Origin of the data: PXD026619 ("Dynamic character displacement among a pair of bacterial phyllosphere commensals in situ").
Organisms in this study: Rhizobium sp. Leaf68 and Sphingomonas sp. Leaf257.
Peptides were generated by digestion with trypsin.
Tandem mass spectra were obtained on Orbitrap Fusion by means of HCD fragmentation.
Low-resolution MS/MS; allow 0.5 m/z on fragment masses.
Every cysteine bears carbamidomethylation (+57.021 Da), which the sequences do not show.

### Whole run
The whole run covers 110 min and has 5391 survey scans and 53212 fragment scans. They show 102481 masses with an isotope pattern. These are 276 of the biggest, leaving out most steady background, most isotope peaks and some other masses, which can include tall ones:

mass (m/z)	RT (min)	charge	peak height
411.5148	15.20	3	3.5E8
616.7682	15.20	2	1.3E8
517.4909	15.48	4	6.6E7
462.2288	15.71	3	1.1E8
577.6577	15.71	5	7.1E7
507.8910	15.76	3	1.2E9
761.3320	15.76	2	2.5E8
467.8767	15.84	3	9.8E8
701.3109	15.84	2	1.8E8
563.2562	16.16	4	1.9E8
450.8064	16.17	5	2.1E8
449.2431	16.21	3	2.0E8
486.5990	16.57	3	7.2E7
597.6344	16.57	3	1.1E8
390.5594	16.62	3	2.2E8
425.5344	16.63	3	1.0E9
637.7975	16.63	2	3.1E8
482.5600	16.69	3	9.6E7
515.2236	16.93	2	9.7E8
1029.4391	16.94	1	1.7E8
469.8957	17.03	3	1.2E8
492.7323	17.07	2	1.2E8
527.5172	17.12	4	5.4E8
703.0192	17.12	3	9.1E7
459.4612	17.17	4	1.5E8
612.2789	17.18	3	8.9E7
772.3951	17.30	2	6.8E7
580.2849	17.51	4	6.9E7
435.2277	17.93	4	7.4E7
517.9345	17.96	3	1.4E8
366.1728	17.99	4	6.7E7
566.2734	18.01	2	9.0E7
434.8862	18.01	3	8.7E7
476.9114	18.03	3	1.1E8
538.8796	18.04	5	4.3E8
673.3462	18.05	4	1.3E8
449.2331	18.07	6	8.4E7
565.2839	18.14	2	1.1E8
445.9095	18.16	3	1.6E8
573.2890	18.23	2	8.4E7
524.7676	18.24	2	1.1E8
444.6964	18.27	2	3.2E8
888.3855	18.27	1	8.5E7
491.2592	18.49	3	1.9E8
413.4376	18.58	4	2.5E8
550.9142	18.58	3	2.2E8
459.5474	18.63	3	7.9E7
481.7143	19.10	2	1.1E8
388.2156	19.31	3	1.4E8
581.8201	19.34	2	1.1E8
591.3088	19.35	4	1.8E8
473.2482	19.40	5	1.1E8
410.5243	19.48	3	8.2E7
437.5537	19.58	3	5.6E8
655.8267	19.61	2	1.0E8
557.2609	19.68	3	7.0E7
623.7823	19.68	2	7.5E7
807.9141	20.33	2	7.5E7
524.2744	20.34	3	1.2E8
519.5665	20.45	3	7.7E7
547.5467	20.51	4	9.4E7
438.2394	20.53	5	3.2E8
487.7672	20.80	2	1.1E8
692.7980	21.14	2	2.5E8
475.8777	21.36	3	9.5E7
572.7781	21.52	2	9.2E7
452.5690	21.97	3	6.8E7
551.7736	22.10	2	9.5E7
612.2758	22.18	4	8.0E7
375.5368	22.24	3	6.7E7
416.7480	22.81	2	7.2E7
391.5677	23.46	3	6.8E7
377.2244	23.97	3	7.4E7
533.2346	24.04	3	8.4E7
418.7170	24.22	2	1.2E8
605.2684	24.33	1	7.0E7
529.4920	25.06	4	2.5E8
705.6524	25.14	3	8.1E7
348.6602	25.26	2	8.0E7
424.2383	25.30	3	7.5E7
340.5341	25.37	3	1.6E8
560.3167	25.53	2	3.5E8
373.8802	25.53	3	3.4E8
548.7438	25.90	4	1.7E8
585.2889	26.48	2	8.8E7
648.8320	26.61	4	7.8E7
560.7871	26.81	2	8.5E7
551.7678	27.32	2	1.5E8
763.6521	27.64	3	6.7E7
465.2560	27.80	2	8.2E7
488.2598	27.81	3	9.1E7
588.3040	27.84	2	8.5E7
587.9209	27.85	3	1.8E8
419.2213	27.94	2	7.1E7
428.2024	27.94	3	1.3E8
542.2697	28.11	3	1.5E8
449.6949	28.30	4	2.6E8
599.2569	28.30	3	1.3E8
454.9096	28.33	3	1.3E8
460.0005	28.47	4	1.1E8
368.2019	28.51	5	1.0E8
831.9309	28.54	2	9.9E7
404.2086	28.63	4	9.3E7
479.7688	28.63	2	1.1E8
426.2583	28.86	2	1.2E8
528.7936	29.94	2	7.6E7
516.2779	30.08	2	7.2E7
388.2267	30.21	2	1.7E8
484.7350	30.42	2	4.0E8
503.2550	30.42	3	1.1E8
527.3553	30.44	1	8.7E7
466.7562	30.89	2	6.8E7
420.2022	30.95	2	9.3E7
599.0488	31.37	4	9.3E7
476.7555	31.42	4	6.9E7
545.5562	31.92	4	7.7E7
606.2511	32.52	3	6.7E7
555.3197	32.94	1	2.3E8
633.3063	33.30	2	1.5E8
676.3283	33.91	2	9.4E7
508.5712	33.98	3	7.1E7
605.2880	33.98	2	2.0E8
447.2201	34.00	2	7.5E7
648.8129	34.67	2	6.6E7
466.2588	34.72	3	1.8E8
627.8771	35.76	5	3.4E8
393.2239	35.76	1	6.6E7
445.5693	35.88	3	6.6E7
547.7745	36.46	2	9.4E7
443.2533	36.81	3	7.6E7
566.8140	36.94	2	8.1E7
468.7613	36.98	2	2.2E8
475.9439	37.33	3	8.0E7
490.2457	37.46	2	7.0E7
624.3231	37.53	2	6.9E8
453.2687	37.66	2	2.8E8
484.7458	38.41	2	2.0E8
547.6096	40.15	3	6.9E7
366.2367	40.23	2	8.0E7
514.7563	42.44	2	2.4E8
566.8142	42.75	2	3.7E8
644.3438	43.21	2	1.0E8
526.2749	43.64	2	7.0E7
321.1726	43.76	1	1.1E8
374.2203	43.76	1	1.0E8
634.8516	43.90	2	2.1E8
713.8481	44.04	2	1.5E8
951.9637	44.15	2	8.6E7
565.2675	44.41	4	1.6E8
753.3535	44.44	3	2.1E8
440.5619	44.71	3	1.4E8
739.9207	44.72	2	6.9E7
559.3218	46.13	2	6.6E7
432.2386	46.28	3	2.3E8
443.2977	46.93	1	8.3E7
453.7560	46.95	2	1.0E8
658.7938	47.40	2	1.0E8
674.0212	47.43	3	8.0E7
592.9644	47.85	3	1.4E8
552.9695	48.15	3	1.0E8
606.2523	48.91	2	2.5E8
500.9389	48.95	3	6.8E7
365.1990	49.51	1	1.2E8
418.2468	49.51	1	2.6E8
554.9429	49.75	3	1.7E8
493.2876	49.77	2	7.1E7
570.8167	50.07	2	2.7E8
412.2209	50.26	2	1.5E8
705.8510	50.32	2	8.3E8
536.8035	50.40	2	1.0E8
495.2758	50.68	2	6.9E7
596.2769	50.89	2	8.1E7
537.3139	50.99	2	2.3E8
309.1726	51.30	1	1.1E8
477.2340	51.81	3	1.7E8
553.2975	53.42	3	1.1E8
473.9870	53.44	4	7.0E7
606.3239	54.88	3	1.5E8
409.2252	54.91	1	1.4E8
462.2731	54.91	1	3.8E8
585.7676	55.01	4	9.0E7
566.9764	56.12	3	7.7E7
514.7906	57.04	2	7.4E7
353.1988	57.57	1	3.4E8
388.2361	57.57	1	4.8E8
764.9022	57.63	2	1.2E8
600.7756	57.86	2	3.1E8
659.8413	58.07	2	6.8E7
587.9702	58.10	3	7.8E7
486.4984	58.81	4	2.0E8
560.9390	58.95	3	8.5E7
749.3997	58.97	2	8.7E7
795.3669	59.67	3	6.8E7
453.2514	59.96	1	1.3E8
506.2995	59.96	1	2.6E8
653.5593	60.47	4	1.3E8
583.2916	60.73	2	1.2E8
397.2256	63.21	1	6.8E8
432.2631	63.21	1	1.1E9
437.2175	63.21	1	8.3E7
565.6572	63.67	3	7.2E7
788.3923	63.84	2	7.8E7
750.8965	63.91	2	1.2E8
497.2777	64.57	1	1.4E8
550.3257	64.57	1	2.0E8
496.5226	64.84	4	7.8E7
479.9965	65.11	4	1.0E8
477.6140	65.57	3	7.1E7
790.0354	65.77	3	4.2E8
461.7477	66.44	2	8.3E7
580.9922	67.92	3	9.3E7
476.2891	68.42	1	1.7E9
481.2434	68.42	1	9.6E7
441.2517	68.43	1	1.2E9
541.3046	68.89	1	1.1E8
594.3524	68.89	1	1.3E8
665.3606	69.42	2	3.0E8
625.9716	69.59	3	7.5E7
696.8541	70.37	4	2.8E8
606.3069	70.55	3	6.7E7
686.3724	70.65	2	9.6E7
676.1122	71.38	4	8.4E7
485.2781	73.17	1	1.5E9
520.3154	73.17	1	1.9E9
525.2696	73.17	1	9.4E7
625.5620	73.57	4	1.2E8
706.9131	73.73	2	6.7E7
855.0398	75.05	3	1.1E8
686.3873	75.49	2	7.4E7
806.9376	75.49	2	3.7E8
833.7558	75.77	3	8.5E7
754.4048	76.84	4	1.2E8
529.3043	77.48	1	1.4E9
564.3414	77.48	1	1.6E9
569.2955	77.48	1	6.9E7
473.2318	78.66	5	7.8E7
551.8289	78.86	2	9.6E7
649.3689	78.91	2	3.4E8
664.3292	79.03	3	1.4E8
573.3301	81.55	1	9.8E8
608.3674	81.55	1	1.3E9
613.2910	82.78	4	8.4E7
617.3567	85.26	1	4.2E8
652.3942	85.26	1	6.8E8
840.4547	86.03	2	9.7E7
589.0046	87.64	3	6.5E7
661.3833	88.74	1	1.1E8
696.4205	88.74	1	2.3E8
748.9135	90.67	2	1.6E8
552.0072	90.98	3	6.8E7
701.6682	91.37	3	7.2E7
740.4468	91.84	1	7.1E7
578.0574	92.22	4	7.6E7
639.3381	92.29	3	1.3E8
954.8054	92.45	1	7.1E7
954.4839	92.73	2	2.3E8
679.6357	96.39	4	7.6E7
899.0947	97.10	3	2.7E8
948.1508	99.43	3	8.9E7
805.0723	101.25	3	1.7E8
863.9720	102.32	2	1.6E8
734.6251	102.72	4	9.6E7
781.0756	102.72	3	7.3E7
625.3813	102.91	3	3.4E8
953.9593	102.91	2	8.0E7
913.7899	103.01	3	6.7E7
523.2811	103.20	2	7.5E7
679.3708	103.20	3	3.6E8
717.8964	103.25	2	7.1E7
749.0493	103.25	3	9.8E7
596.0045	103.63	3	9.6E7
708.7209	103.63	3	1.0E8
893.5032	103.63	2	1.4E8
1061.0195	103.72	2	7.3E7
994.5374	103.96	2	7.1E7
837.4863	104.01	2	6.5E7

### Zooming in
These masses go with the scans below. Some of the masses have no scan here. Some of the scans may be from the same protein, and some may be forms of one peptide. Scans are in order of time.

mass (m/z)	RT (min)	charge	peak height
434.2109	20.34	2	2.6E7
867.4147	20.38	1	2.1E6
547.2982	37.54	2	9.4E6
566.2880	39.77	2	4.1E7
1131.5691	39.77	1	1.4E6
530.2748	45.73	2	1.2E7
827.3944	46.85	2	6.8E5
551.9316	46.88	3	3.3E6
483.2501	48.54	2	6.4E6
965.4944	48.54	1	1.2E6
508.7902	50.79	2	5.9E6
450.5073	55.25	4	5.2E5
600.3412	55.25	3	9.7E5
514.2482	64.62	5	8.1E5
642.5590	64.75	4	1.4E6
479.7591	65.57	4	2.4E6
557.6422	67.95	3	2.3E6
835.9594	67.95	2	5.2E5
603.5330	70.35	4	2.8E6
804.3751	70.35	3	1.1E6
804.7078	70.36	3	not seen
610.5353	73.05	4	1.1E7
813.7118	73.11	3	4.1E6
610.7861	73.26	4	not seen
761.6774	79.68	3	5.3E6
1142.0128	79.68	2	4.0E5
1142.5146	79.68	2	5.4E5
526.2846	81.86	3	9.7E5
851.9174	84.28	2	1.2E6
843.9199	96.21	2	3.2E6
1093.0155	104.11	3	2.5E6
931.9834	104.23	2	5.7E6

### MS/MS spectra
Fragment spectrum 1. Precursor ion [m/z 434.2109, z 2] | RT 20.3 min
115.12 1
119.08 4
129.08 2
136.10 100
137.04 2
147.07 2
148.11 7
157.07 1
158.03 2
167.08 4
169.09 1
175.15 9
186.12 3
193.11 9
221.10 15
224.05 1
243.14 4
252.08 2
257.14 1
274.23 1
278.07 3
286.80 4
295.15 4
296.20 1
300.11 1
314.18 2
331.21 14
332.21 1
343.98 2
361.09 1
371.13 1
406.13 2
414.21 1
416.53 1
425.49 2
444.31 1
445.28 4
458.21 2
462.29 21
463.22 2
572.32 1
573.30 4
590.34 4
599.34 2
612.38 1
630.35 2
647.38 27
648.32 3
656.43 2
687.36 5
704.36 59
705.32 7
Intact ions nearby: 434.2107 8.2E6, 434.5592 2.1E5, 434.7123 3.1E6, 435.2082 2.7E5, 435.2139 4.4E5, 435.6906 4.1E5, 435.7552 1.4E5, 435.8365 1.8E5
Interpretation: YGGQMGVR, 99%
Ion assignments: 175.15 -> y1 +R, 331.21 -> y3 +GV, 462.29 -> y4 +M, 590.34 -> y5 +Q, 647.38 -> y6 +G, 704.36 -> y7 +G, 221.10 -> b2 +YG, 278.07 -> b3 +G, 314.18 -> y3-NH3, 445.28 -> y4-NH3, 573.30 -> y5-NH3, 630.35 -> y6-NH3, 687.36 -> y7-NH3, 193.11 -> a2, 463.22 -> y4 iso1, 648.32 -> y6 iso1, 705.32 -> y7 iso1

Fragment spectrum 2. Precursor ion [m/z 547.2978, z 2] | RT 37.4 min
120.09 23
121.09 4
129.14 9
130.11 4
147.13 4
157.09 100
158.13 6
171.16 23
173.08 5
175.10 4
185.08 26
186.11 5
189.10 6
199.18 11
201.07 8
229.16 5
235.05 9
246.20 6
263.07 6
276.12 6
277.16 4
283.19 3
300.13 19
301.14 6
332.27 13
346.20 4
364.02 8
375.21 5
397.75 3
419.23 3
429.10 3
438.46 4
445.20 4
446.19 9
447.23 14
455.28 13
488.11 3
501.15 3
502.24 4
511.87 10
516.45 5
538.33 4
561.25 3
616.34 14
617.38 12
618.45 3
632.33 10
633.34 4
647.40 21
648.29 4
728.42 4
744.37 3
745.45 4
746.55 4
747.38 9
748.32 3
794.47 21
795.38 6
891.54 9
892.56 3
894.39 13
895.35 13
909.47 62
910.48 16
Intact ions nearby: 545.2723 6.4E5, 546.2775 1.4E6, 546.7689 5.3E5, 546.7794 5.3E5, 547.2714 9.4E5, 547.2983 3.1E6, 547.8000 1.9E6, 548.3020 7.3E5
Interpretation: AIDFTVDGKK, 95%
Ion assignments: 147.13 -> y1 +K, 332.27 -> y3 +GK, 647.40 -> y6 +TVD, 794.47 -> y7 +F, 397.75 -> y7++, 909.47 -> y8 +D, 455.28 -> y8++, 511.87 -> y9++ +I, 185.08 -> b2 +AI, 300.13 -> b3 +D, 129.14 -> y1-H2O, 891.54 -> y8-H2O, 446.19 -> y8-H2O++, 744.37 -> b7-H2O, 157.09 -> a2, 419.23 -> a4, 447.23 -> b4 or y4, 538.33 -> precursor-H2O++, 120.09 -> Imm-F, 648.29 -> y6 iso1, 795.38 -> y7 iso1, 892.56 -> y8-H2O iso1, 910.48 -> y8 iso1

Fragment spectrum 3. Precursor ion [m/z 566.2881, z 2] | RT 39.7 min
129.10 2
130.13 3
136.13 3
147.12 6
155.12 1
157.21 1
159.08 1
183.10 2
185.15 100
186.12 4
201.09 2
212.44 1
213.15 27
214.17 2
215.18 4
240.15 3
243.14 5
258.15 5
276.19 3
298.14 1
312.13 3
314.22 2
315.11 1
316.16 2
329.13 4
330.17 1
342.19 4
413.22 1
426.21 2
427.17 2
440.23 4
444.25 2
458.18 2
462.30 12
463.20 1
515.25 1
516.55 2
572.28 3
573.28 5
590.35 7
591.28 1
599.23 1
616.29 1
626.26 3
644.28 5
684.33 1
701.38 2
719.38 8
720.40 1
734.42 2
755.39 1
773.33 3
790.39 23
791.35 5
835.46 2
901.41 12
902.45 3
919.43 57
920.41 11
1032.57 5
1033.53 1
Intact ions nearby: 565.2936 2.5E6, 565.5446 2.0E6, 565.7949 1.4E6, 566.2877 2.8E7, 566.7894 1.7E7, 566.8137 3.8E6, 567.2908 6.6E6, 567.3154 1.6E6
Interpretation: VIEAEQWEK, 99%
Ion assignments: 147.12 -> y1 +K, 276.19 -> y2 +E, 462.30 -> y3 +W, 590.35 -> y4 +Q, 719.38 -> y5 +E, 790.39 -> y6 +A, 919.43 -> y7 +E, 1032.57 -> y8 +I, 213.15 -> b2 +VI, 342.19 -> b3 +E, 413.22 -> b4 +A, 129.10 -> y1-H2O, 130.13 -> y1-NH3, 258.15 -> y2-H2O, 572.28 -> y4-H2O, 573.28 -> y4-NH3, 701.38 -> y5-H2O, 773.33 -> y6-NH3, 901.41 -> y7-H2O, 185.15 -> a2, 463.20 -> y3 iso1, 591.28 -> y4 iso1, 720.40 -> y5 iso1, 791.35 -> y6 iso1, 920.41 -> y7 iso1, 1033.53 -> y8 iso1

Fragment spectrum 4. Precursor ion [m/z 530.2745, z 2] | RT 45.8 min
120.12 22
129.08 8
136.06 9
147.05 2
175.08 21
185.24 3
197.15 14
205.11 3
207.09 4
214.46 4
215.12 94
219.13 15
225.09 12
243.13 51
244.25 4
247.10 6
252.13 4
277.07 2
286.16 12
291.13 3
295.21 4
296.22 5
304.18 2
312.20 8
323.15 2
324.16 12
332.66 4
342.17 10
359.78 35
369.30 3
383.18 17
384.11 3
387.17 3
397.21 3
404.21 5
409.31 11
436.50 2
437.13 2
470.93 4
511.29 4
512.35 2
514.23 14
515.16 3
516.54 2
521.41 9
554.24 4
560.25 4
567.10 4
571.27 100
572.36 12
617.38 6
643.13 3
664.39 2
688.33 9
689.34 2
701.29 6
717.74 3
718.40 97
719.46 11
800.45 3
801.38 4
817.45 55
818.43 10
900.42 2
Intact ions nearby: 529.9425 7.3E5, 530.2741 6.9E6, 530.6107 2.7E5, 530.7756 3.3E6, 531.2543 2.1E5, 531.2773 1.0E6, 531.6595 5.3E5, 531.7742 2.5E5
Interpretation: EIVFGMAHR, 99%
Ion assignments: 175.08 -> y1 +R, 312.20 -> y2 +H, 383.18 -> y3 +A, 514.23 -> y4 +M, 571.27 -> y5 +G, 286.16 -> y5++, 718.40 -> y6 +F, 359.78 -> y6++, 817.45 -> y7 +V, 409.31 -> y7++, 243.13 -> b2 +EI, 342.17 -> b3 +V, 295.21 -> y2-NH3, 554.24 -> y5-NH3, 701.29 -> y6-NH3, 800.45 -> y7-NH3, 225.09 -> b2-H2O, 324.16 -> b3-H2O, 215.12 -> a2, 521.41 -> precursor-H2O++, 120.12 -> Imm-F, 384.11 -> y3 iso1, 515.16 -> y4 iso1, 572.36 -> y5 iso1, 719.46 -> y6 iso1, 818.43 -> y7 iso1

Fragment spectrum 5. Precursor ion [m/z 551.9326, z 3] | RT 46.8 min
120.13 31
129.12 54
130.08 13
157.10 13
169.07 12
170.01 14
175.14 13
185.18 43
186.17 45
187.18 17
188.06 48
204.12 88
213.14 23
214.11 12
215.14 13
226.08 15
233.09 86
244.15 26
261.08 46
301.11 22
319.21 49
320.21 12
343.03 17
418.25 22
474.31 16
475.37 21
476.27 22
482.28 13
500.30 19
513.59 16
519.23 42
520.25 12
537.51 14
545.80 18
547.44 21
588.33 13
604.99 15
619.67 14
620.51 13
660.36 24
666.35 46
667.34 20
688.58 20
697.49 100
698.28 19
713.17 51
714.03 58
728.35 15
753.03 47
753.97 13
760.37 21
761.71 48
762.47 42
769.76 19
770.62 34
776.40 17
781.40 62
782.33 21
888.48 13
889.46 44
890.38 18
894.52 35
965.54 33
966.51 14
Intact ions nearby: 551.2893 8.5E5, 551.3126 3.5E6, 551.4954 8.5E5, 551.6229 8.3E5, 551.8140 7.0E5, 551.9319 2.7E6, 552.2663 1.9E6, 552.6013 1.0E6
Interpretation: MEGQDKAIDFTVDGK, 99%
Ion assignments: 204.12 -> y2 +GK, 319.21 -> y3 +D, 418.25 -> y4 +V, 519.23 -> y5 +T, 666.35 -> y6 +F, 781.40 -> y7 +D, 894.52 -> y8 +I, 965.54 -> y9 +A, 547.44 -> y10++ +K, 604.99 -> y11++ +D, 697.49 -> y13++ +GQ, 761.71 -> y14++ +E, 261.08 -> b2 +ME, 760.37 -> b7, 129.12 -> y1-H2O, 186.17 -> y2-H2O, 233.09 -> a2, 301.11 -> y3-H2O or b3-NH3, 120.13 -> Imm-F, 520.25 -> y5 iso1, 667.34 -> y6 iso1, 782.33 -> y7 iso1, 966.51 -> y9 iso1

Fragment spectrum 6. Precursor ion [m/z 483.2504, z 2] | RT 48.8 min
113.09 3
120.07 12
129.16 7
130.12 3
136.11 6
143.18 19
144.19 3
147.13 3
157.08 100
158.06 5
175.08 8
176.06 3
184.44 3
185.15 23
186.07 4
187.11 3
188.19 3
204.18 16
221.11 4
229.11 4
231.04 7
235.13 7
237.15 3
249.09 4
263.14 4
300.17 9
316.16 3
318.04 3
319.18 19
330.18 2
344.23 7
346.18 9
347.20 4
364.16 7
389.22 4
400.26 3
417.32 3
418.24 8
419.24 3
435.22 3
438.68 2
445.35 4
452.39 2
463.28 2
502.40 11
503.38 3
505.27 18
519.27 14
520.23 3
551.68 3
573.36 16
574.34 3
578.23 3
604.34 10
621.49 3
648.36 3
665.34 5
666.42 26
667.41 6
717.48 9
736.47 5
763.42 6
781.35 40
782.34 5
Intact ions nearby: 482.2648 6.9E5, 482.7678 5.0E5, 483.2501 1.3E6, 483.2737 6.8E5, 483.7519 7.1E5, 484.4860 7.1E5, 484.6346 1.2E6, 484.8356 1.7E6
Compared with scan 2, this peptide measures about 128.09 Da lighter. Shared peaks include that scan's b2, b3 and y1. Moved by the same mass: that scan's y3 to 204.18 (y2 here), y6 to 519.27 (y5 here), y7 to 666.42 (y6 here), y8 to 781.35 (y7 here).
Interpretation: AIDFTVDGK, 99%
Ion assignments: 147.13 -> y1 +K, 204.18 -> y2 +G, 319.18 -> y3 +D, 418.24 -> y4 +V, 519.27 -> y5 +T, 666.42 -> y6 +F, 781.35 -> y7 +D, 185.15 -> b2 +AI, 300.17 -> b3 +D, 129.16 -> y1-H2O, 400.26 -> y4-H2O, 648.36 -> y6-H2O, 763.42 -> y7-H2O, 157.08 -> a2, 120.07 -> Imm-F, 520.23 -> y5 iso1, 667.41 -> y6 iso1, 782.34 -> y7 iso1

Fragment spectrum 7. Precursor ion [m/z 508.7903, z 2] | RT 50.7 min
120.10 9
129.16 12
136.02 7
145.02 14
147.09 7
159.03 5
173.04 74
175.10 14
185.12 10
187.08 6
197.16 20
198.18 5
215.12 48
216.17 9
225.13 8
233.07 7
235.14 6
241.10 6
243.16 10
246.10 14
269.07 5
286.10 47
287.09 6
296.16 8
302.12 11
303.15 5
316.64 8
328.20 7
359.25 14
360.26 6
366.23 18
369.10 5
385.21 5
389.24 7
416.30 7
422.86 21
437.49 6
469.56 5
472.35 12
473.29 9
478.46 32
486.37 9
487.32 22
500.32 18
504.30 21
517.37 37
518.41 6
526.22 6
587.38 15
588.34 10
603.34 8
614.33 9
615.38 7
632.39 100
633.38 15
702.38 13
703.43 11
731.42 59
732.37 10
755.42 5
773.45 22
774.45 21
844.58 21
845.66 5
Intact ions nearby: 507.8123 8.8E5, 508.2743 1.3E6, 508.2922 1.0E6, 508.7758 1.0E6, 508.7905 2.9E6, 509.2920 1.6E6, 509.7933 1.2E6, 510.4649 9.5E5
Interpretation: [Carbamyl]-ELVDTLRK, 90%
Ion assignments: 147.09 -> y1 +K, 416.30 -> y3 +LR, 517.37 -> y4 +T, 632.39 -> y5 +D, 731.42 -> y6 +V, 366.23 -> y6++, 844.58 -> y7 +L, 422.86 -> y7++, 173.04 -> b1 +[Carbamyl]-E, 286.10 -> b2 +L, 385.21 -> b3 +V, 129.16 -> y1-H2O, 614.33 -> y5-H2O, 145.02 -> a1, 518.41 -> y4 iso1, 633.38 -> y5 iso1, 732.37 -> y6 iso1, 845.66 -> y7 iso1

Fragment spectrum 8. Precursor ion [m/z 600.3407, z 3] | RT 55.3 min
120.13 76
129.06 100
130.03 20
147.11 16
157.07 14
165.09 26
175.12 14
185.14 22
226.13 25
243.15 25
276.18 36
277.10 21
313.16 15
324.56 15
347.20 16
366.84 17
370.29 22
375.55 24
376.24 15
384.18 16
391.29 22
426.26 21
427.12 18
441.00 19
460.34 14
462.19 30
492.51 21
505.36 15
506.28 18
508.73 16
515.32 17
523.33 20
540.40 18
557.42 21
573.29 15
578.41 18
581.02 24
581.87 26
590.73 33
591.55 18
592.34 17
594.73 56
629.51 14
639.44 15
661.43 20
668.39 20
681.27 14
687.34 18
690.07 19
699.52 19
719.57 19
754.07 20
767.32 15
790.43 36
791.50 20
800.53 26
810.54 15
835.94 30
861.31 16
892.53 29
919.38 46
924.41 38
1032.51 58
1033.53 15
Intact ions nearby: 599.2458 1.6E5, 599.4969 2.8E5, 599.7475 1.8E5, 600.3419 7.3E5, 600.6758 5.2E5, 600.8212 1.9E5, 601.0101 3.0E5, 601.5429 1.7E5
Relative to scan 3, the neutral mass is about 667.44 Da heavier. The peaks in common include scan 3's y1, y2, y3, y6, y7 and y8.
Interpretation: KAILNKVIEAEQWEK, 99%
Ion assignments: 147.11 -> y1 +K, 276.18 -> y2 +E, 462.19 -> y3 +W, 790.43 -> y6 +AEQ, 919.38 -> y7 +E, 460.34 -> y7++, 1032.51 -> y8 +I, 687.34 -> y11++ +NKV, 800.53 -> y13++ +IL, 835.94 -> y14++ +A, 313.16 -> b3 +KAI, 157.07 -> b3++, 426.26 -> b4 +L, 540.40 -> b5 +N, 668.39 -> b6 +K, 767.32 -> b7 +V, 384.18 -> b7++, 441.00 -> b8++ +I, 505.36 -> b9++ +E, 129.06 -> y1-H2O, 573.29 -> y4-NH3, 523.33 -> b5-NH3, 594.73 -> precursor-H2O+++, 791.50 -> y6 iso1, 1033.53 -> y8 iso1

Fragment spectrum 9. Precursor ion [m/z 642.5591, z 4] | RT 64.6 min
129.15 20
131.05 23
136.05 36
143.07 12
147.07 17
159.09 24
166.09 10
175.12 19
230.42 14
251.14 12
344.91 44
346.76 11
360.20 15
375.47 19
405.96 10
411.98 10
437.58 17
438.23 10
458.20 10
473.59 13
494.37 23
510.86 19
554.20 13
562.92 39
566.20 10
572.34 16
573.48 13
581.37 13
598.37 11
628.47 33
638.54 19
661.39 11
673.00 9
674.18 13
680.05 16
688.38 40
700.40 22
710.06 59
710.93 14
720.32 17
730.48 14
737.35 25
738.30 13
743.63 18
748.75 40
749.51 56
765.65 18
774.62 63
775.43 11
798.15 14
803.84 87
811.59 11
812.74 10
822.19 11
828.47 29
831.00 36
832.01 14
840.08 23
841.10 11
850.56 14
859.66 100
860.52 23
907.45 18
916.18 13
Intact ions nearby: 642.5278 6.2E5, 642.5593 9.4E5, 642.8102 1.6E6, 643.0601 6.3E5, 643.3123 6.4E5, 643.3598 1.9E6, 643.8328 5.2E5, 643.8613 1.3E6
Interpretation: KNYCGNIGLEYMHIADVEERR, 99%
Ion assignments: 175.12 -> y1 +R, 688.38 -> y5, 344.91 -> y5++, 562.92 -> y9++, 628.47 -> y10++ +M, 710.06 -> y11++ +Y, 774.62 -> y12++ +E, 831.00 -> y13++ +L, 859.66 -> y14++ +G, 916.18 -> y15++ +I, 566.20 -> b4, 737.35 -> b6 +GN, 907.45 -> b8 +IG, 572.34 -> y4-NH3, 720.32 -> b6-NH3, 510.86 -> b9++ or y12-H2O+++, 850.56 -> b7 or y14-H2O++, 136.05 -> Imm-Y, 738.30 -> b6 iso1

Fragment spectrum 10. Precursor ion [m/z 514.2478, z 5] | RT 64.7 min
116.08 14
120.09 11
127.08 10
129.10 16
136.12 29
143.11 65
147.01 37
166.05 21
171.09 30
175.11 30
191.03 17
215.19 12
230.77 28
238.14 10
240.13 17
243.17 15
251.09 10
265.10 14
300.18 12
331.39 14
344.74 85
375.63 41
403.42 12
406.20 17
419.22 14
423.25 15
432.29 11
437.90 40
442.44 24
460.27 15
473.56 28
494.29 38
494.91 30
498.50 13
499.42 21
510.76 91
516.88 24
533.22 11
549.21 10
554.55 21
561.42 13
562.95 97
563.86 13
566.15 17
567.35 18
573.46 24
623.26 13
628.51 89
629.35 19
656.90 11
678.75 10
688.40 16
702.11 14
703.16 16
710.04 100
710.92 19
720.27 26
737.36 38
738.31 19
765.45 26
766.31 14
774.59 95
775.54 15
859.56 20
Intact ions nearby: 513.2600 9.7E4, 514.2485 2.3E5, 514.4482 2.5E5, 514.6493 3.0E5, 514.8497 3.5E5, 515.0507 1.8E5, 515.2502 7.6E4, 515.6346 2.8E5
Same neutral mass as scan 9, at another charge and at about the same time. Shared peaks include that scan's y1, y5, y5++, y9++, y10++, y11++, y12++ and y14++.
Interpretation: KNYCGNIGLEYMHIADVEERR, 99%
Ion assignments: 175.11 -> y1 +R, 331.39 -> y2 +R, 460.27 -> y3 +E, 688.40 -> y5 +VE, 344.74 -> y5++, 437.90 -> y7++ +AD, 494.29 -> y8++ +I, 562.95 -> y9++ +H, 628.51 -> y10++ +M, 710.04 -> y11++ +Y, 774.59 -> y12++ +E, 859.56 -> y14++ +GL, 243.17 -> b2 +KN, 406.20 -> b3 +Y, 566.15 -> b4 +C, 623.26 -> b5 +G, 737.36 -> b6 +N, 656.90 -> b11++, 549.21 -> b4-NH3, 720.27 -> b6-NH3, 215.19 -> a2, 136.12 -> Imm-Y, 738.31 -> b6 iso1

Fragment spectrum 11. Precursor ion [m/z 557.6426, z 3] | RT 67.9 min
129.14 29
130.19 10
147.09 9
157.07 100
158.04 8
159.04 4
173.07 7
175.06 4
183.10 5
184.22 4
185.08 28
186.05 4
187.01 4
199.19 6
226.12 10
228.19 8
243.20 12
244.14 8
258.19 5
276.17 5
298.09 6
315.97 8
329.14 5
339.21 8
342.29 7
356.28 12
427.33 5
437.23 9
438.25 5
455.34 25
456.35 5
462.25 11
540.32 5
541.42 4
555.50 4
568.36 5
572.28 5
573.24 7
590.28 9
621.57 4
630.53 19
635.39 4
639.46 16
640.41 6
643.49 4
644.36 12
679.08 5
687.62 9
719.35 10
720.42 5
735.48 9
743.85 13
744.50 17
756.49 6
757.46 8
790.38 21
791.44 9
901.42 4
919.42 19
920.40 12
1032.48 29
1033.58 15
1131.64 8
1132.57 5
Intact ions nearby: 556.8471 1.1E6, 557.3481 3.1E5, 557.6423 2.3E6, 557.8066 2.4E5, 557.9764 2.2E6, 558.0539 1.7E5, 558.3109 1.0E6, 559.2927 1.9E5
Against scan 8, this peptide measures about 128.09 Da lighter. The peaks in common include that scan's y1, y2, y3, y6, y7, y8 and y11++. Shifted by that mass: scan 8's b3 to 185.08 (b2 here), b4 to 298.09 (b3 here), b6 to 540.32 (b5 here), b7 to 639.46 (b6 here).
Interpretation: AILNKVIEAEQWEK, 99%
Ion assignments: 147.09 -> y1 +K, 276.17 -> y2 +E, 462.25 -> y3 +W, 590.28 -> y4 +Q, 719.35 -> y5 +E, 790.38 -> y6 +A, 919.42 -> y7 +E, 1032.48 -> y8 +I, 1131.64 -> y9 +V, 630.53 -> y10++ +K, 687.62 -> y11++ +N, 743.85 -> y12++ +L, 185.08 -> b2 +AI, 298.09 -> b3 +L, 540.32 -> b5 +NK, 639.46 -> b6 +V, 129.14 -> y1-H2O, 258.19 -> y2-H2O, 572.28 -> y4-H2O, 573.24 -> y4-NH3, 901.42 -> y7-H2O, 157.07 -> a2, 640.41 -> b6 iso1, 720.42 -> y5 iso1, 791.44 -> y6 iso1, 920.40 -> y7 iso1, 1033.58 -> y8 iso1, 1132.57 -> y9 iso1

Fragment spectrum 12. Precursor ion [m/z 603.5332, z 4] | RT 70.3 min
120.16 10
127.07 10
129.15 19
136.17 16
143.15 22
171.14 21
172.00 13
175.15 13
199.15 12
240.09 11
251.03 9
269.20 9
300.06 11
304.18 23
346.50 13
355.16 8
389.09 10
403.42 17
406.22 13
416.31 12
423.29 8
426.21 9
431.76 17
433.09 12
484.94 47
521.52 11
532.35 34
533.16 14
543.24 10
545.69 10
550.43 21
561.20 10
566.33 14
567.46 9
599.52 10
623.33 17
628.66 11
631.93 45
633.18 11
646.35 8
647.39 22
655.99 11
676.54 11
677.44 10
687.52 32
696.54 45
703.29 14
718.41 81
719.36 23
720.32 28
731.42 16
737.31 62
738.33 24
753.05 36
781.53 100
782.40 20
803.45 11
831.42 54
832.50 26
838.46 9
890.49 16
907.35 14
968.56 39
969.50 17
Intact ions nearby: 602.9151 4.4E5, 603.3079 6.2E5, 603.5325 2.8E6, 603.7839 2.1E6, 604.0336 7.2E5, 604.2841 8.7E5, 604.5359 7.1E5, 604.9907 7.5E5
Against scan 10, the neutral mass is about 156.10 Da lighter. Recurring here: scan 10's b3, b4, b5, b6 and y1. Shifted by that mass, divided by the ion's charge: that scan's y3 to 304.18 (y2 here), y5 to 532.35 (y4 here), y9++ to 484.94 (y8++ here), y10++ to 550.43 (y9++ here), y11++ to 631.93 (y10++ here).
Interpretation: KNYCGNIGLEYMHIADVEER, 99%
Ion assignments: 175.15 -> y1 +R, 304.18 -> y2 +E, 532.35 -> y4 +VE, 647.39 -> y5 +D, 718.41 -> y6 +A, 831.42 -> y7 +I, 968.56 -> y8 +H, 484.94 -> y8++, 550.43 -> y9++ +M, 631.93 -> y10++ +Y, 696.54 -> y11++ +E, 753.05 -> y12++ +L, 781.53 -> y13++ +G, 406.22 -> b3 +KNY, 566.33 -> b4 +C, 623.33 -> b5 +G, 737.31 -> b6 +N, 687.52 -> y11-H2O++, 720.32 -> b6-NH3, 890.49 -> b8-NH3, 136.17 -> Imm-Y, 533.16 -> y4 iso1, 738.33 -> b6 iso1, 832.50 -> y7 iso1, 969.50 -> y8 iso1

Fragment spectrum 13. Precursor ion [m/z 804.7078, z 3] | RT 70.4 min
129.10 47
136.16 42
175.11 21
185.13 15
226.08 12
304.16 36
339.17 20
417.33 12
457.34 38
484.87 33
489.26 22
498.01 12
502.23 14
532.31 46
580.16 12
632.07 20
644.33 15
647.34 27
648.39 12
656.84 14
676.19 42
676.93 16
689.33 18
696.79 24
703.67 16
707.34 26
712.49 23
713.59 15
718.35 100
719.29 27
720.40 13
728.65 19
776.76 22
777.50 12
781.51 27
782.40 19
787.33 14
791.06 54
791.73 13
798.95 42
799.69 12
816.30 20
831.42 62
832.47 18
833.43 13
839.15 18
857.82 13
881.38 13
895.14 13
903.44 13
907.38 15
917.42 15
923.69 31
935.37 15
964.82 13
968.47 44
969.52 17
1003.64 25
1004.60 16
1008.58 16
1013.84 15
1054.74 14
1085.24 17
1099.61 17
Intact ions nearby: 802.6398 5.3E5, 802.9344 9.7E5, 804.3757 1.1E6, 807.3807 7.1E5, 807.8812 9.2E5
Interpretation: KNYCGNIGLEYMHIADVEER selected as M+1, 99%
Ion assignments: 175.11 -> y1 +R, 304.16 -> y2 +E, 532.31 -> y4 +VE, 647.34 -> y5 +D, 718.35 -> y6 +A, 831.42 -> y7 +I, 968.47 -> y8 +H, 484.87 -> y8++, 1099.61 -> y9 +M, 632.07 -> y10++ +Y, 696.79 -> y11++ +E, 781.51 -> y13++ +GL, 895.14 -> y15++ +NI, 923.69 -> y16++ +G, 1003.64 -> y17++ +C, 1085.24 -> y18++ +Y, 907.38 -> b8, 656.84 -> b11++ +LEY, 791.06 -> b13++ +MH, 1054.74 -> b18++, 226.08 -> b2-NH3, 136.16 -> Imm-Y, 648.39 -> y5 iso1, 832.47 -> y7 iso1, 969.52 -> y8 iso1

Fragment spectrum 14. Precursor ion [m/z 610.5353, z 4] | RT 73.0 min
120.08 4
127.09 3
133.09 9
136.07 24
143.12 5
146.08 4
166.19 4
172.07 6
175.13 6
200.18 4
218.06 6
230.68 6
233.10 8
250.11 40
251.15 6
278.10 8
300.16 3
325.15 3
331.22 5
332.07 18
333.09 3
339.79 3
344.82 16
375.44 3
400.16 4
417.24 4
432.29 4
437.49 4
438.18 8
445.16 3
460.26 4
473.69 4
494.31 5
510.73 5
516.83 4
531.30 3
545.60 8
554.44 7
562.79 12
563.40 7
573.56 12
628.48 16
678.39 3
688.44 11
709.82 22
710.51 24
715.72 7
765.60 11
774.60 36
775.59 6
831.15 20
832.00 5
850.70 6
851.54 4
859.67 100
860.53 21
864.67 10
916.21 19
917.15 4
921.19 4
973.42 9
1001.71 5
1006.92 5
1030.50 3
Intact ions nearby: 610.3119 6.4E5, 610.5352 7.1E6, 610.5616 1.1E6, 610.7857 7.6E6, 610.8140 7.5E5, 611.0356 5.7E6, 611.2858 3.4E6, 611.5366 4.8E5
Compared with scan 10, the neutral mass is about 128.09 Da lighter. Shared peaks include scan 10's y3, y5, y5++, y9++, y10++, y11++, y12++ and y14++. Moved by the same mass: scan 10's b3 to 278.10 (b2 here), b4 to 438.18 (b3 here).
Interpretation: NYCGNIGLEYMHIADVEERR, 99%
Ion assignments: 175.13 -> y1 +R, 331.22 -> y2 +R, 460.26 -> y3 +E, 688.44 -> y5 +VE, 344.82 -> y5++, 562.79 -> y9++, 628.48 -> y10++ +M, 709.82 -> y11++ +Y, 774.60 -> y12++ +E, 831.15 -> y13++ +L, 859.67 -> y14++ +G, 573.56 -> y14+++, 916.21 -> y15++ +I, 973.42 -> y16++ +N, 1001.71 -> y17++ +G, 278.10 -> b2 +NY, 438.18 -> b3 +C, 765.60 -> y12-H2O++, 250.11 -> a2, 136.07 -> Imm-Y

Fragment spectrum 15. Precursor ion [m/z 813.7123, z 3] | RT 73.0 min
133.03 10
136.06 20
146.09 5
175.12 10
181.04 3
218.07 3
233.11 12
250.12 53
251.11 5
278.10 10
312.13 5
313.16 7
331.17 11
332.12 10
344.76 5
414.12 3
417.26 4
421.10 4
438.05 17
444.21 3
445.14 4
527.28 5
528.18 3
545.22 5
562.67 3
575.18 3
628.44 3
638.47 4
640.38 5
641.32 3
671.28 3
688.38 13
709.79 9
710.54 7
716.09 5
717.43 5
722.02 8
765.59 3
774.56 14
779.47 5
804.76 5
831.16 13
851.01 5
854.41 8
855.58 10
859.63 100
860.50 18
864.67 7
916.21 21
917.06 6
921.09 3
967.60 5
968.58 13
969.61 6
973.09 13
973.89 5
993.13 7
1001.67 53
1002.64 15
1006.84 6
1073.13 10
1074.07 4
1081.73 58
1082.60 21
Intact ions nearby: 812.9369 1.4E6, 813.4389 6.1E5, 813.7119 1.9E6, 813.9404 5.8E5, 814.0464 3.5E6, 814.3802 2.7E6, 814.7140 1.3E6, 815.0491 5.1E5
Same neutral mass as scan 14, at another charge and at about the same time. Shared peaks include that scan's y5++, y10++, y11++, y13++, y14++, y15++, y16++ and y17++.
Interpretation: NYCGNIGLEYMHIADVEERR, 99%
Ion assignments: 175.12 -> y1 +R, 331.17 -> y2 +R, 688.38 -> y5 +VEE, 344.76 -> y5++, 628.44 -> y10++, 709.79 -> y11++ +Y, 831.16 -> y13++ +LE, 859.63 -> y14++ +G, 916.21 -> y15++ +I, 973.09 -> y16++ +N, 1001.67 -> y17++ +G, 1081.73 -> y18++ +C, 278.10 -> b2 +NY, 438.05 -> b3 +C, 313.16 -> y2-H2O, 421.10 -> b3-NH3, 250.12 -> a2, 774.56 -> y12++ or b13-H2O++, 136.06 -> Imm-Y

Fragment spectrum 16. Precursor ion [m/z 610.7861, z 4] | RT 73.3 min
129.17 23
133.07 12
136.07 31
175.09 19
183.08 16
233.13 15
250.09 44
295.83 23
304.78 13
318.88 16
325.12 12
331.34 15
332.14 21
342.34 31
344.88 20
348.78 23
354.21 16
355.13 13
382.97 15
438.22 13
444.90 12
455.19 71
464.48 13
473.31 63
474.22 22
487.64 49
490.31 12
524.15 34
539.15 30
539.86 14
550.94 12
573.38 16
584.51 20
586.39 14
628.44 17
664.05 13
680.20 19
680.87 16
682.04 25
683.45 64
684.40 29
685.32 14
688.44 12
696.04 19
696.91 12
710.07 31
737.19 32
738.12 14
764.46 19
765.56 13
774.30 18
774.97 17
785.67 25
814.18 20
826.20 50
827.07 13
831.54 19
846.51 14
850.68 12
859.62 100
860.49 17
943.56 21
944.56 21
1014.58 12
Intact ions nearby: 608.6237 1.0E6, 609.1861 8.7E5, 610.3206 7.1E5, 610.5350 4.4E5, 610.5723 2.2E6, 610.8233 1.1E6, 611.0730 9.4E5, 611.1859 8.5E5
Interpretation: NYCGNIGLEYMHIADVEERR selected as M+1, 70%
Ion assignments: 175.09 -> y1 +R, 331.34 -> y2 +R, 688.44 -> y5 +VEE, 344.88 -> y5++, 628.44 -> y10++, 710.07 -> y11++ +Y, 859.62 -> y14++ +GLE, 438.22 -> b3 +NYC, 250.09 -> a2, 774.30 -> y12++ or b13-H2O++, 136.07 -> Imm-Y

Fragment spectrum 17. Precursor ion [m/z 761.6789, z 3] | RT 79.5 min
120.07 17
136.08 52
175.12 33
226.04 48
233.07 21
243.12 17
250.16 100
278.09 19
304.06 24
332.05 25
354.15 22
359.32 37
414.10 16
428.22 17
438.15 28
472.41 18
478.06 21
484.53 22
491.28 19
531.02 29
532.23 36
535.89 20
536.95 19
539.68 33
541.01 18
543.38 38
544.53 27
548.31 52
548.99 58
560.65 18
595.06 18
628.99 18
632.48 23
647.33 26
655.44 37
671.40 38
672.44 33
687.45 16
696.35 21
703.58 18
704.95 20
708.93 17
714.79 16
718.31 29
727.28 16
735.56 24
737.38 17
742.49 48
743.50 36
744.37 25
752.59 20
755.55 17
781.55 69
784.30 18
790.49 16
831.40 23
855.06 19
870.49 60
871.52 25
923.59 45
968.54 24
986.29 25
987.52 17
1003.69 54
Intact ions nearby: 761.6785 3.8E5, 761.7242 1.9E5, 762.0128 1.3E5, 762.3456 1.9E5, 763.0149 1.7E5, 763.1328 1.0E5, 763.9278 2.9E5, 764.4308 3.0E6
Compared with scan 12, this peptide measures about 128.09 Da lighter. Shared peaks include scan 12's y2, y4, y5, y6, y7, y8, y11++ and y13++. Shifted by that mass: scan 12's b3 to 278.09 (b2 here), b4 to 438.15 (b3 here).
Interpretation: NYCGNIGLEYMHIADVEER, 99%
Ion assignments: 175.12 -> y1 +R, 304.06 -> y2 +E, 532.23 -> y4 +VE, 647.33 -> y5 +D, 718.31 -> y6 +A, 831.40 -> y7 +I, 968.54 -> y8 +H, 696.35 -> y11++ +EYM, 781.55 -> y13++ +GL, 923.59 -> y16++ +GNI, 1003.69 -> y17++ +C, 278.09 -> b2 +NY, 438.15 -> b3 +C, 727.28 -> b12++, 687.45 -> y11-H2O++, 250.16 -> a2, 136.08 -> Imm-Y

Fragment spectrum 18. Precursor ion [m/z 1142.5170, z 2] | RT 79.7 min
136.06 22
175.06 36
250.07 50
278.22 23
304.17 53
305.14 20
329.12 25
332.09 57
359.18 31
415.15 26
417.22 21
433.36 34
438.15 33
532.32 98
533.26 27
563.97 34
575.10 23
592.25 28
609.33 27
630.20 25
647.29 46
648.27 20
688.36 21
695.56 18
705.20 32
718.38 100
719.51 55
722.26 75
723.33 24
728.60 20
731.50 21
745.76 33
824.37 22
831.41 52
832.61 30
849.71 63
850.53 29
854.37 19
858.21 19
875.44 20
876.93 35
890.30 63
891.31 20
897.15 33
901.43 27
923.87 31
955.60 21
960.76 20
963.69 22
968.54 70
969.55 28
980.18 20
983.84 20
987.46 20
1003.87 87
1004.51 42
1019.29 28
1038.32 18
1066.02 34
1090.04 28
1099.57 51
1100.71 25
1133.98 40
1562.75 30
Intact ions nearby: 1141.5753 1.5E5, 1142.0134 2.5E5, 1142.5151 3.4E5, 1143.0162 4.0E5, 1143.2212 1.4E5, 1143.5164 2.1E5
Interpretation: NYCGNIGLEYMHIADVEER selected as M+1, 98%
Ion assignments: 175.06 -> y1 +R, 304.17 -> y2 +E, 433.36 -> y3 +E, 532.32 -> y4 +V, 647.29 -> y5 +D, 718.38 -> y6 +A, 831.41 -> y7 +I, 968.54 -> y8 +H, 1099.57 -> y9 +M, 923.87 -> y16++, 1003.87 -> y17++ +C, 278.22 -> b2 +NY, 438.15 -> b3 +C, 609.33 -> b5 +GN, 722.26 -> b6 +I, 415.15 -> y3-H2O, 630.20 -> y5-NH3, 592.25 -> b5-NH3, 705.20 -> b6-NH3, 875.44 -> b8-NH3, 250.07 -> a2, 1133.98 -> precursor-NH3++, 136.06 -> Imm-Y, 533.26 -> y4 iso1, 648.27 -> y5 iso1, 719.51 -> y6 iso1, 723.33 -> b6 iso1, 832.61 -> y7 iso1, 969.55 -> y8 iso1, 1100.71 -> y9 iso1

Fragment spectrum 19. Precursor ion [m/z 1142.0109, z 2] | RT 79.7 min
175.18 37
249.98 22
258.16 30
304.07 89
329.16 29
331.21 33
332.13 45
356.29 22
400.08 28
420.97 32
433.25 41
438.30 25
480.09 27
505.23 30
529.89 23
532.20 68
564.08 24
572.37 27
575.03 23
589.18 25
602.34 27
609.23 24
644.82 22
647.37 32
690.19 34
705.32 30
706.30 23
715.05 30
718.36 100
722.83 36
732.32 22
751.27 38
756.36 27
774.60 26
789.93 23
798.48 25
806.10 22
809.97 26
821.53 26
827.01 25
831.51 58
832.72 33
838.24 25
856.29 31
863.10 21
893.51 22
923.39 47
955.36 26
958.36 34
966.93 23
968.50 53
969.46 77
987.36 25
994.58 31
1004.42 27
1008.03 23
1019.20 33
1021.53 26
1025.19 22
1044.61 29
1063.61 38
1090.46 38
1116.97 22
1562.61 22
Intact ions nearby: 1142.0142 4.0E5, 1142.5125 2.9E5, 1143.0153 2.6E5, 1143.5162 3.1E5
Same neutral mass as scan 17, at another charge and at about the same time. Shared peaks include scan 17's y1, y2, y4, y5, y6, y7, y8 and y16++.
Interpretation: NYCGNIGLEYMHIADVEER, 99%
Ion assignments: 175.18 -> y1 +R, 304.07 -> y2 +E, 433.25 -> y3 +E, 532.20 -> y4 +V, 647.37 -> y5 +D, 718.36 -> y6 +A, 831.51 -> y7 +I, 968.50 -> y8 +H, 838.24 -> y14++, 923.39 -> y16++ +GN, 438.30 -> b3 +NYC, 609.23 -> b5 +GN, 1021.53 -> b9, 705.32 -> b6-NH3, 1004.42 -> b9-NH3

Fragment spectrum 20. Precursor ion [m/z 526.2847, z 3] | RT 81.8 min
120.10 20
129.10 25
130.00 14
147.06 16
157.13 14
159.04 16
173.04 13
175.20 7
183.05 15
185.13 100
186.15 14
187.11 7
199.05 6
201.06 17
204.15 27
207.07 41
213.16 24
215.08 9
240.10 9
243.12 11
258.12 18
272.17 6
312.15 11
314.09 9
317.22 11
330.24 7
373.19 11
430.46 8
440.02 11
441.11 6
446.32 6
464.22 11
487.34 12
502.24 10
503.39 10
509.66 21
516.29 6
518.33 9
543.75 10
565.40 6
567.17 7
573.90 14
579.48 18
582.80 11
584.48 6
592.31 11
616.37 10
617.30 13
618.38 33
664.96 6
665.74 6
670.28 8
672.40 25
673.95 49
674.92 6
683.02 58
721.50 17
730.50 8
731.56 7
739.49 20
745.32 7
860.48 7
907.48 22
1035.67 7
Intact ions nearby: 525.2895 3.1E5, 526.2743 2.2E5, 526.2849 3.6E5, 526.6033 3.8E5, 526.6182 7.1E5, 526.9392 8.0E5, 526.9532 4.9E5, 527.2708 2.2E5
Compared with scan 3, this peptide measures about 445.27 Da heavier. The peaks in common include scan 3's b2 and y1. Shifted by that mass: that scan's y2 to 721.50 (y6 here), y3 to 907.48 (y7 here), y4 to 1035.67 (y8 here).
Interpretation: VIEAEQWEKFLGK, 99%
Ion assignments: 147.06 -> y1 +K, 204.15 -> y2 +G, 317.22 -> y3 +L, 464.22 -> y4 +F, 592.31 -> y5 +K, 721.50 -> y6 +E, 907.48 -> y7 +W, 1035.67 -> y8 +Q, 518.33 -> y8++, 582.80 -> y9++ +E, 618.38 -> y10++ +A, 683.02 -> y11++ +E, 739.49 -> y12++ +I, 213.16 -> b2 +VI, 207.07 -> b4++ +EA, 670.28 -> b6 +EQ, 129.10 -> y1-H2O, 446.32 -> y4-H2O, 573.90 -> y9-H2O++, 673.95 -> y11-H2O++, 730.50 -> y12-H2O++, 185.13 -> a2, 120.10 -> Imm-F, 159.04 -> Imm-W

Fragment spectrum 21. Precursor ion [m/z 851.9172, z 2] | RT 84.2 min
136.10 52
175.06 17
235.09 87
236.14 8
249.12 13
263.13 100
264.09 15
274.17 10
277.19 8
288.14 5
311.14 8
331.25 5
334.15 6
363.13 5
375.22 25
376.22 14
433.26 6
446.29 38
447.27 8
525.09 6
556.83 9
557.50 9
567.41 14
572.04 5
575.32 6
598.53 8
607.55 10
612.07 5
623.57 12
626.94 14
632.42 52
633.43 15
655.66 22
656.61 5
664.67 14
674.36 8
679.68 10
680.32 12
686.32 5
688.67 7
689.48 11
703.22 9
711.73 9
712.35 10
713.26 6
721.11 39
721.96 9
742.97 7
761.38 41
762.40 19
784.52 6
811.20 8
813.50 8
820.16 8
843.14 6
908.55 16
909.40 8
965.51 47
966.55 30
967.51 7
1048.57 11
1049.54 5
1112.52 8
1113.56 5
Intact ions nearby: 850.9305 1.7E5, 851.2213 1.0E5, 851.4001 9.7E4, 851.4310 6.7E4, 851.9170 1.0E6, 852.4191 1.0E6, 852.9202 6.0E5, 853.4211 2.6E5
Interpretation: VYLGGTM[Oxidation]GFEWATVR, 99%
Ion assignments: 175.06 -> y1 +R, 274.17 -> y2 +V, 375.22 -> y3 +T, 446.29 -> y4 +A, 632.42 -> y5 +W, 761.38 -> y6 +E, 908.55 -> y7 +F, 965.51 -> y8 +G, 1112.52 -> y9 +M[Oxidation], 556.83 -> y9++, 607.55 -> y10++ +T, 721.11 -> y13++ +LGG, 263.13 -> b2 +VY, 376.22 -> b3 +L, 433.26 -> b4 +G, 626.94 -> y11-H2O++, 235.09 -> a2, 843.14 -> precursor-H2O++, 136.10 -> Imm-Y, 447.27 -> y4 iso1, 633.43 -> y5 iso1, 762.40 -> y6 iso1, 909.40 -> y7 iso1, 966.55 -> y8 iso1, 1113.56 -> y9 iso1

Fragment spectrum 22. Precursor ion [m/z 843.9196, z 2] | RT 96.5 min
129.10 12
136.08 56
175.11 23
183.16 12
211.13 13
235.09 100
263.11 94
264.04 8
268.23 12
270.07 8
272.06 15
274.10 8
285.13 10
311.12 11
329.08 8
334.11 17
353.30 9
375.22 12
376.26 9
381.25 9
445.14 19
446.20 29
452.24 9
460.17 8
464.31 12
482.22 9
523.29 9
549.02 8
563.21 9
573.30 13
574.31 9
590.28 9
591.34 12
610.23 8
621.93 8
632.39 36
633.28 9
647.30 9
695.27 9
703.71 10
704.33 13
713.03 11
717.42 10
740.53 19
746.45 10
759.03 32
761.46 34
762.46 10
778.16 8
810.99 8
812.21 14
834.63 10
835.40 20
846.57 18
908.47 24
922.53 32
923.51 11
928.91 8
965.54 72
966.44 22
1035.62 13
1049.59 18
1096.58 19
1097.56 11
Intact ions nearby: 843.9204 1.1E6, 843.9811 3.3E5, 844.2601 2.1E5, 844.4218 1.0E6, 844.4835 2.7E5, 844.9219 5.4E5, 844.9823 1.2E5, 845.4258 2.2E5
Compared with scan 21, this peptide measures about 16.00 Da lighter. The peaks in common include scan 21's b3, y1, y2, y3, y4, y5, y6 and y8. Moved by the same mass, divided by the ion's charge: scan 21's y9 to 1096.58, y9++ to 549.02, y13++ to 713.03.
Interpretation: VYLGGTMGFEWATVR, 99%
Ion assignments: 175.11 -> y1 +R, 274.10 -> y2 +V, 375.22 -> y3 +T, 446.20 -> y4 +A, 632.39 -> y5 +W, 761.46 -> y6 +E, 965.54 -> y8 +GF, 1096.58 -> y9 +M, 549.02 -> y9++, 713.03 -> y13++, 263.11 -> b2 +VY, 376.26 -> b3 +L, 591.34 -> b6 +GGT, 573.30 -> b6-H2O, 704.33 -> b7-H2O, 235.09 -> a2, 908.47 -> y7 or b9-H2O, 136.08 -> Imm-Y, 633.28 -> y5 iso1, 762.46 -> y6 iso1, 966.44 -> y8 iso1, 1097.56 -> y9 iso1

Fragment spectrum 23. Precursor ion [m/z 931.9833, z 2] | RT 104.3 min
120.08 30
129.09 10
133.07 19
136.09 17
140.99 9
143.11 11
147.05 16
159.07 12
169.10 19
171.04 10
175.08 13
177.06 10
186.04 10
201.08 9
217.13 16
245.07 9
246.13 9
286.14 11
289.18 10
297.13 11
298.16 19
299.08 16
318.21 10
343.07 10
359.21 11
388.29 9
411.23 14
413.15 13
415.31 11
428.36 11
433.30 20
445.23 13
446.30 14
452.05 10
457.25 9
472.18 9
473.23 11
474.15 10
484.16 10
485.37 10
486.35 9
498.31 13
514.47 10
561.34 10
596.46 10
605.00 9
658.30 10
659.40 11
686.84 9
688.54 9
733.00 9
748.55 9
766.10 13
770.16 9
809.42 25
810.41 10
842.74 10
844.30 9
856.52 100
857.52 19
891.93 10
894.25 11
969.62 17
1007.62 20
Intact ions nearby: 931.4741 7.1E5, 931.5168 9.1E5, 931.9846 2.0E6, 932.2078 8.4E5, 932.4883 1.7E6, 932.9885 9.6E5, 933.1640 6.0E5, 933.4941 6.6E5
Interpretation: FGLDGGESMIPALESVIK, 90%
Ion assignments: 147.05 -> y1 +K, 359.21 -> y3 +VI, 446.30 -> y4 +S, 688.54 -> y6 +LE, 856.52 -> y8 +PA, 969.62 -> y9 +I, 485.37 -> y9++, 318.21 -> b3 +FGL, 433.30 -> b4 +D, 129.09 -> y1-H2O, 415.31 -> b4-H2O, 472.18 -> b5-H2O, 658.30 -> b7-H2O, 177.06 -> a2, 857.52 -> y8 iso1

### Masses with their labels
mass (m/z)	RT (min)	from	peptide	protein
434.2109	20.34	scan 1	YGGQMGVR	2-oxoglutarate dehydrogenase E1 component (A0ABU5LM14)
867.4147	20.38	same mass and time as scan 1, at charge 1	YGGQMGVR	2-oxoglutarate dehydrogenase E1 component (A0ABU5LM14)
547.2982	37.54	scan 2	AIDFTVDGKK	2-oxoglutarate dehydrogenase E1 component (A0ABU5LM14)
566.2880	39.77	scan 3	VIEAEQWEK	2-oxoglutarate dehydrogenase E1 component (A0ABU5LM14)
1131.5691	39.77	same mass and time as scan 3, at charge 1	VIEAEQWEK	2-oxoglutarate dehydrogenase E1 component (A0ABU5LM14)
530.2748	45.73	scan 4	EIVFGMAHR	2-oxoglutarate dehydrogenase E1 component (A0ABU5LM14)
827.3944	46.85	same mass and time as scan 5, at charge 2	MEGQDKAIDFTVDGK	2-oxoglutarate dehydrogenase E1 component (A0ABU5LM14)
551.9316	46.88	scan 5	MEGQDKAIDFTVDGK	2-oxoglutarate dehydrogenase E1 component (A0ABU5LM14)
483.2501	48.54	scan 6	AIDFTVDGK	2-oxoglutarate dehydrogenase E1 component (A0ABU5LM14)
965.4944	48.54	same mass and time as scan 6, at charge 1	AIDFTVDGK	2-oxoglutarate dehydrogenase E1 component (A0ABU5LM14)
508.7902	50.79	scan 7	[Carbamyl]-ELVDTLRK	2-oxoglutarate dehydrogenase E1 component (A0ABU5LM14)
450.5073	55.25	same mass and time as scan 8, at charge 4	KAILNKVIEAEQWEK	2-oxoglutarate dehydrogenase E1 component (A0ABU5LM14)
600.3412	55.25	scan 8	KAILNKVIEAEQWEK	2-oxoglutarate dehydrogenase E1 component (A0ABU5LM14)
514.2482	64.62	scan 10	KNYCGNIGLEYMHIADVEERR	2-oxoglutarate dehydrogenase E1 component (A0ABU5LM14)
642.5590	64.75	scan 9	KNYCGNIGLEYMHIADVEERR	2-oxoglutarate dehydrogenase E1 component (A0ABU5LM14)
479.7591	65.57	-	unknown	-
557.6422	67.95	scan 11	AILNKVIEAEQWEK	2-oxoglutarate dehydrogenase E1 component (A0ABU5LM14)
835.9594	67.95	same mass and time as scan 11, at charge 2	AILNKVIEAEQWEK	2-oxoglutarate dehydrogenase E1 component (A0ABU5LM14)
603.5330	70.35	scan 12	KNYCGNIGLEYMHIADVEER	2-oxoglutarate dehydrogenase E1 component (A0ABU5LM14)
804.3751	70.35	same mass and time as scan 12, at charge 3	KNYCGNIGLEYMHIADVEER	2-oxoglutarate dehydrogenase E1 component (A0ABU5LM14)
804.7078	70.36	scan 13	KNYCGNIGLEYMHIADVEER selected as M+1	2-oxoglutarate dehydrogenase E1 component (A0ABU5LM14)
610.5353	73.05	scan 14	NYCGNIGLEYMHIADVEERR	2-oxoglutarate dehydrogenase E1 component (A0ABU5LM14)
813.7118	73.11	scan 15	NYCGNIGLEYMHIADVEERR	2-oxoglutarate dehydrogenase E1 component (A0ABU5LM14)
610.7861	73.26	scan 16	NYCGNIGLEYMHIADVEERR selected as M+1 (uncertain)	2-oxoglutarate dehydrogenase E1 component (A0ABU5LM14), if the peptide is right
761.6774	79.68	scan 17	NYCGNIGLEYMHIADVEER	2-oxoglutarate dehydrogenase E1 component (A0ABU5LM14)
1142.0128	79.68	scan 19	NYCGNIGLEYMHIADVEER	2-oxoglutarate dehydrogenase E1 component (A0ABU5LM14)
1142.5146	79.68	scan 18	NYCGNIGLEYMHIADVEER selected as M+1	2-oxoglutarate dehydrogenase E1 component (A0ABU5LM14)
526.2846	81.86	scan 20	VIEAEQWEKFLGK	2-oxoglutarate dehydrogenase E1 component (A0ABU5LM14)
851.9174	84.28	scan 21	VYLGGTM[Oxidation]GFEWATVR	2-oxoglutarate dehydrogenase E1 component (A0ABU5LM14)
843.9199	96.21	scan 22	VYLGGTMGFEWATVR	2-oxoglutarate dehydrogenase E1 component (A0ABU5LM14)
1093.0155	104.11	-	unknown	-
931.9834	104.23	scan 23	FGLDGGESMIPALESVIK	2-oxoglutarate dehydrogenase E1 component (A0ABU5LM14)

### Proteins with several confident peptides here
- Scans 1, 2, 3, 4, 5, 6, 7, 8, 9, 10, 11, 12, 13, 14, 15, 17, 18, 19, 20, 21, 22 and 23: 16 peptides of 2-oxoglutarate dehydrogenase E1 component (N4G62_02840, A0ABU5LM14, Sphingomonas sanguinis). These scans cover residues 160-202, 208-241 and 249-283 of its 992 residues. Scan 16 may belong here too.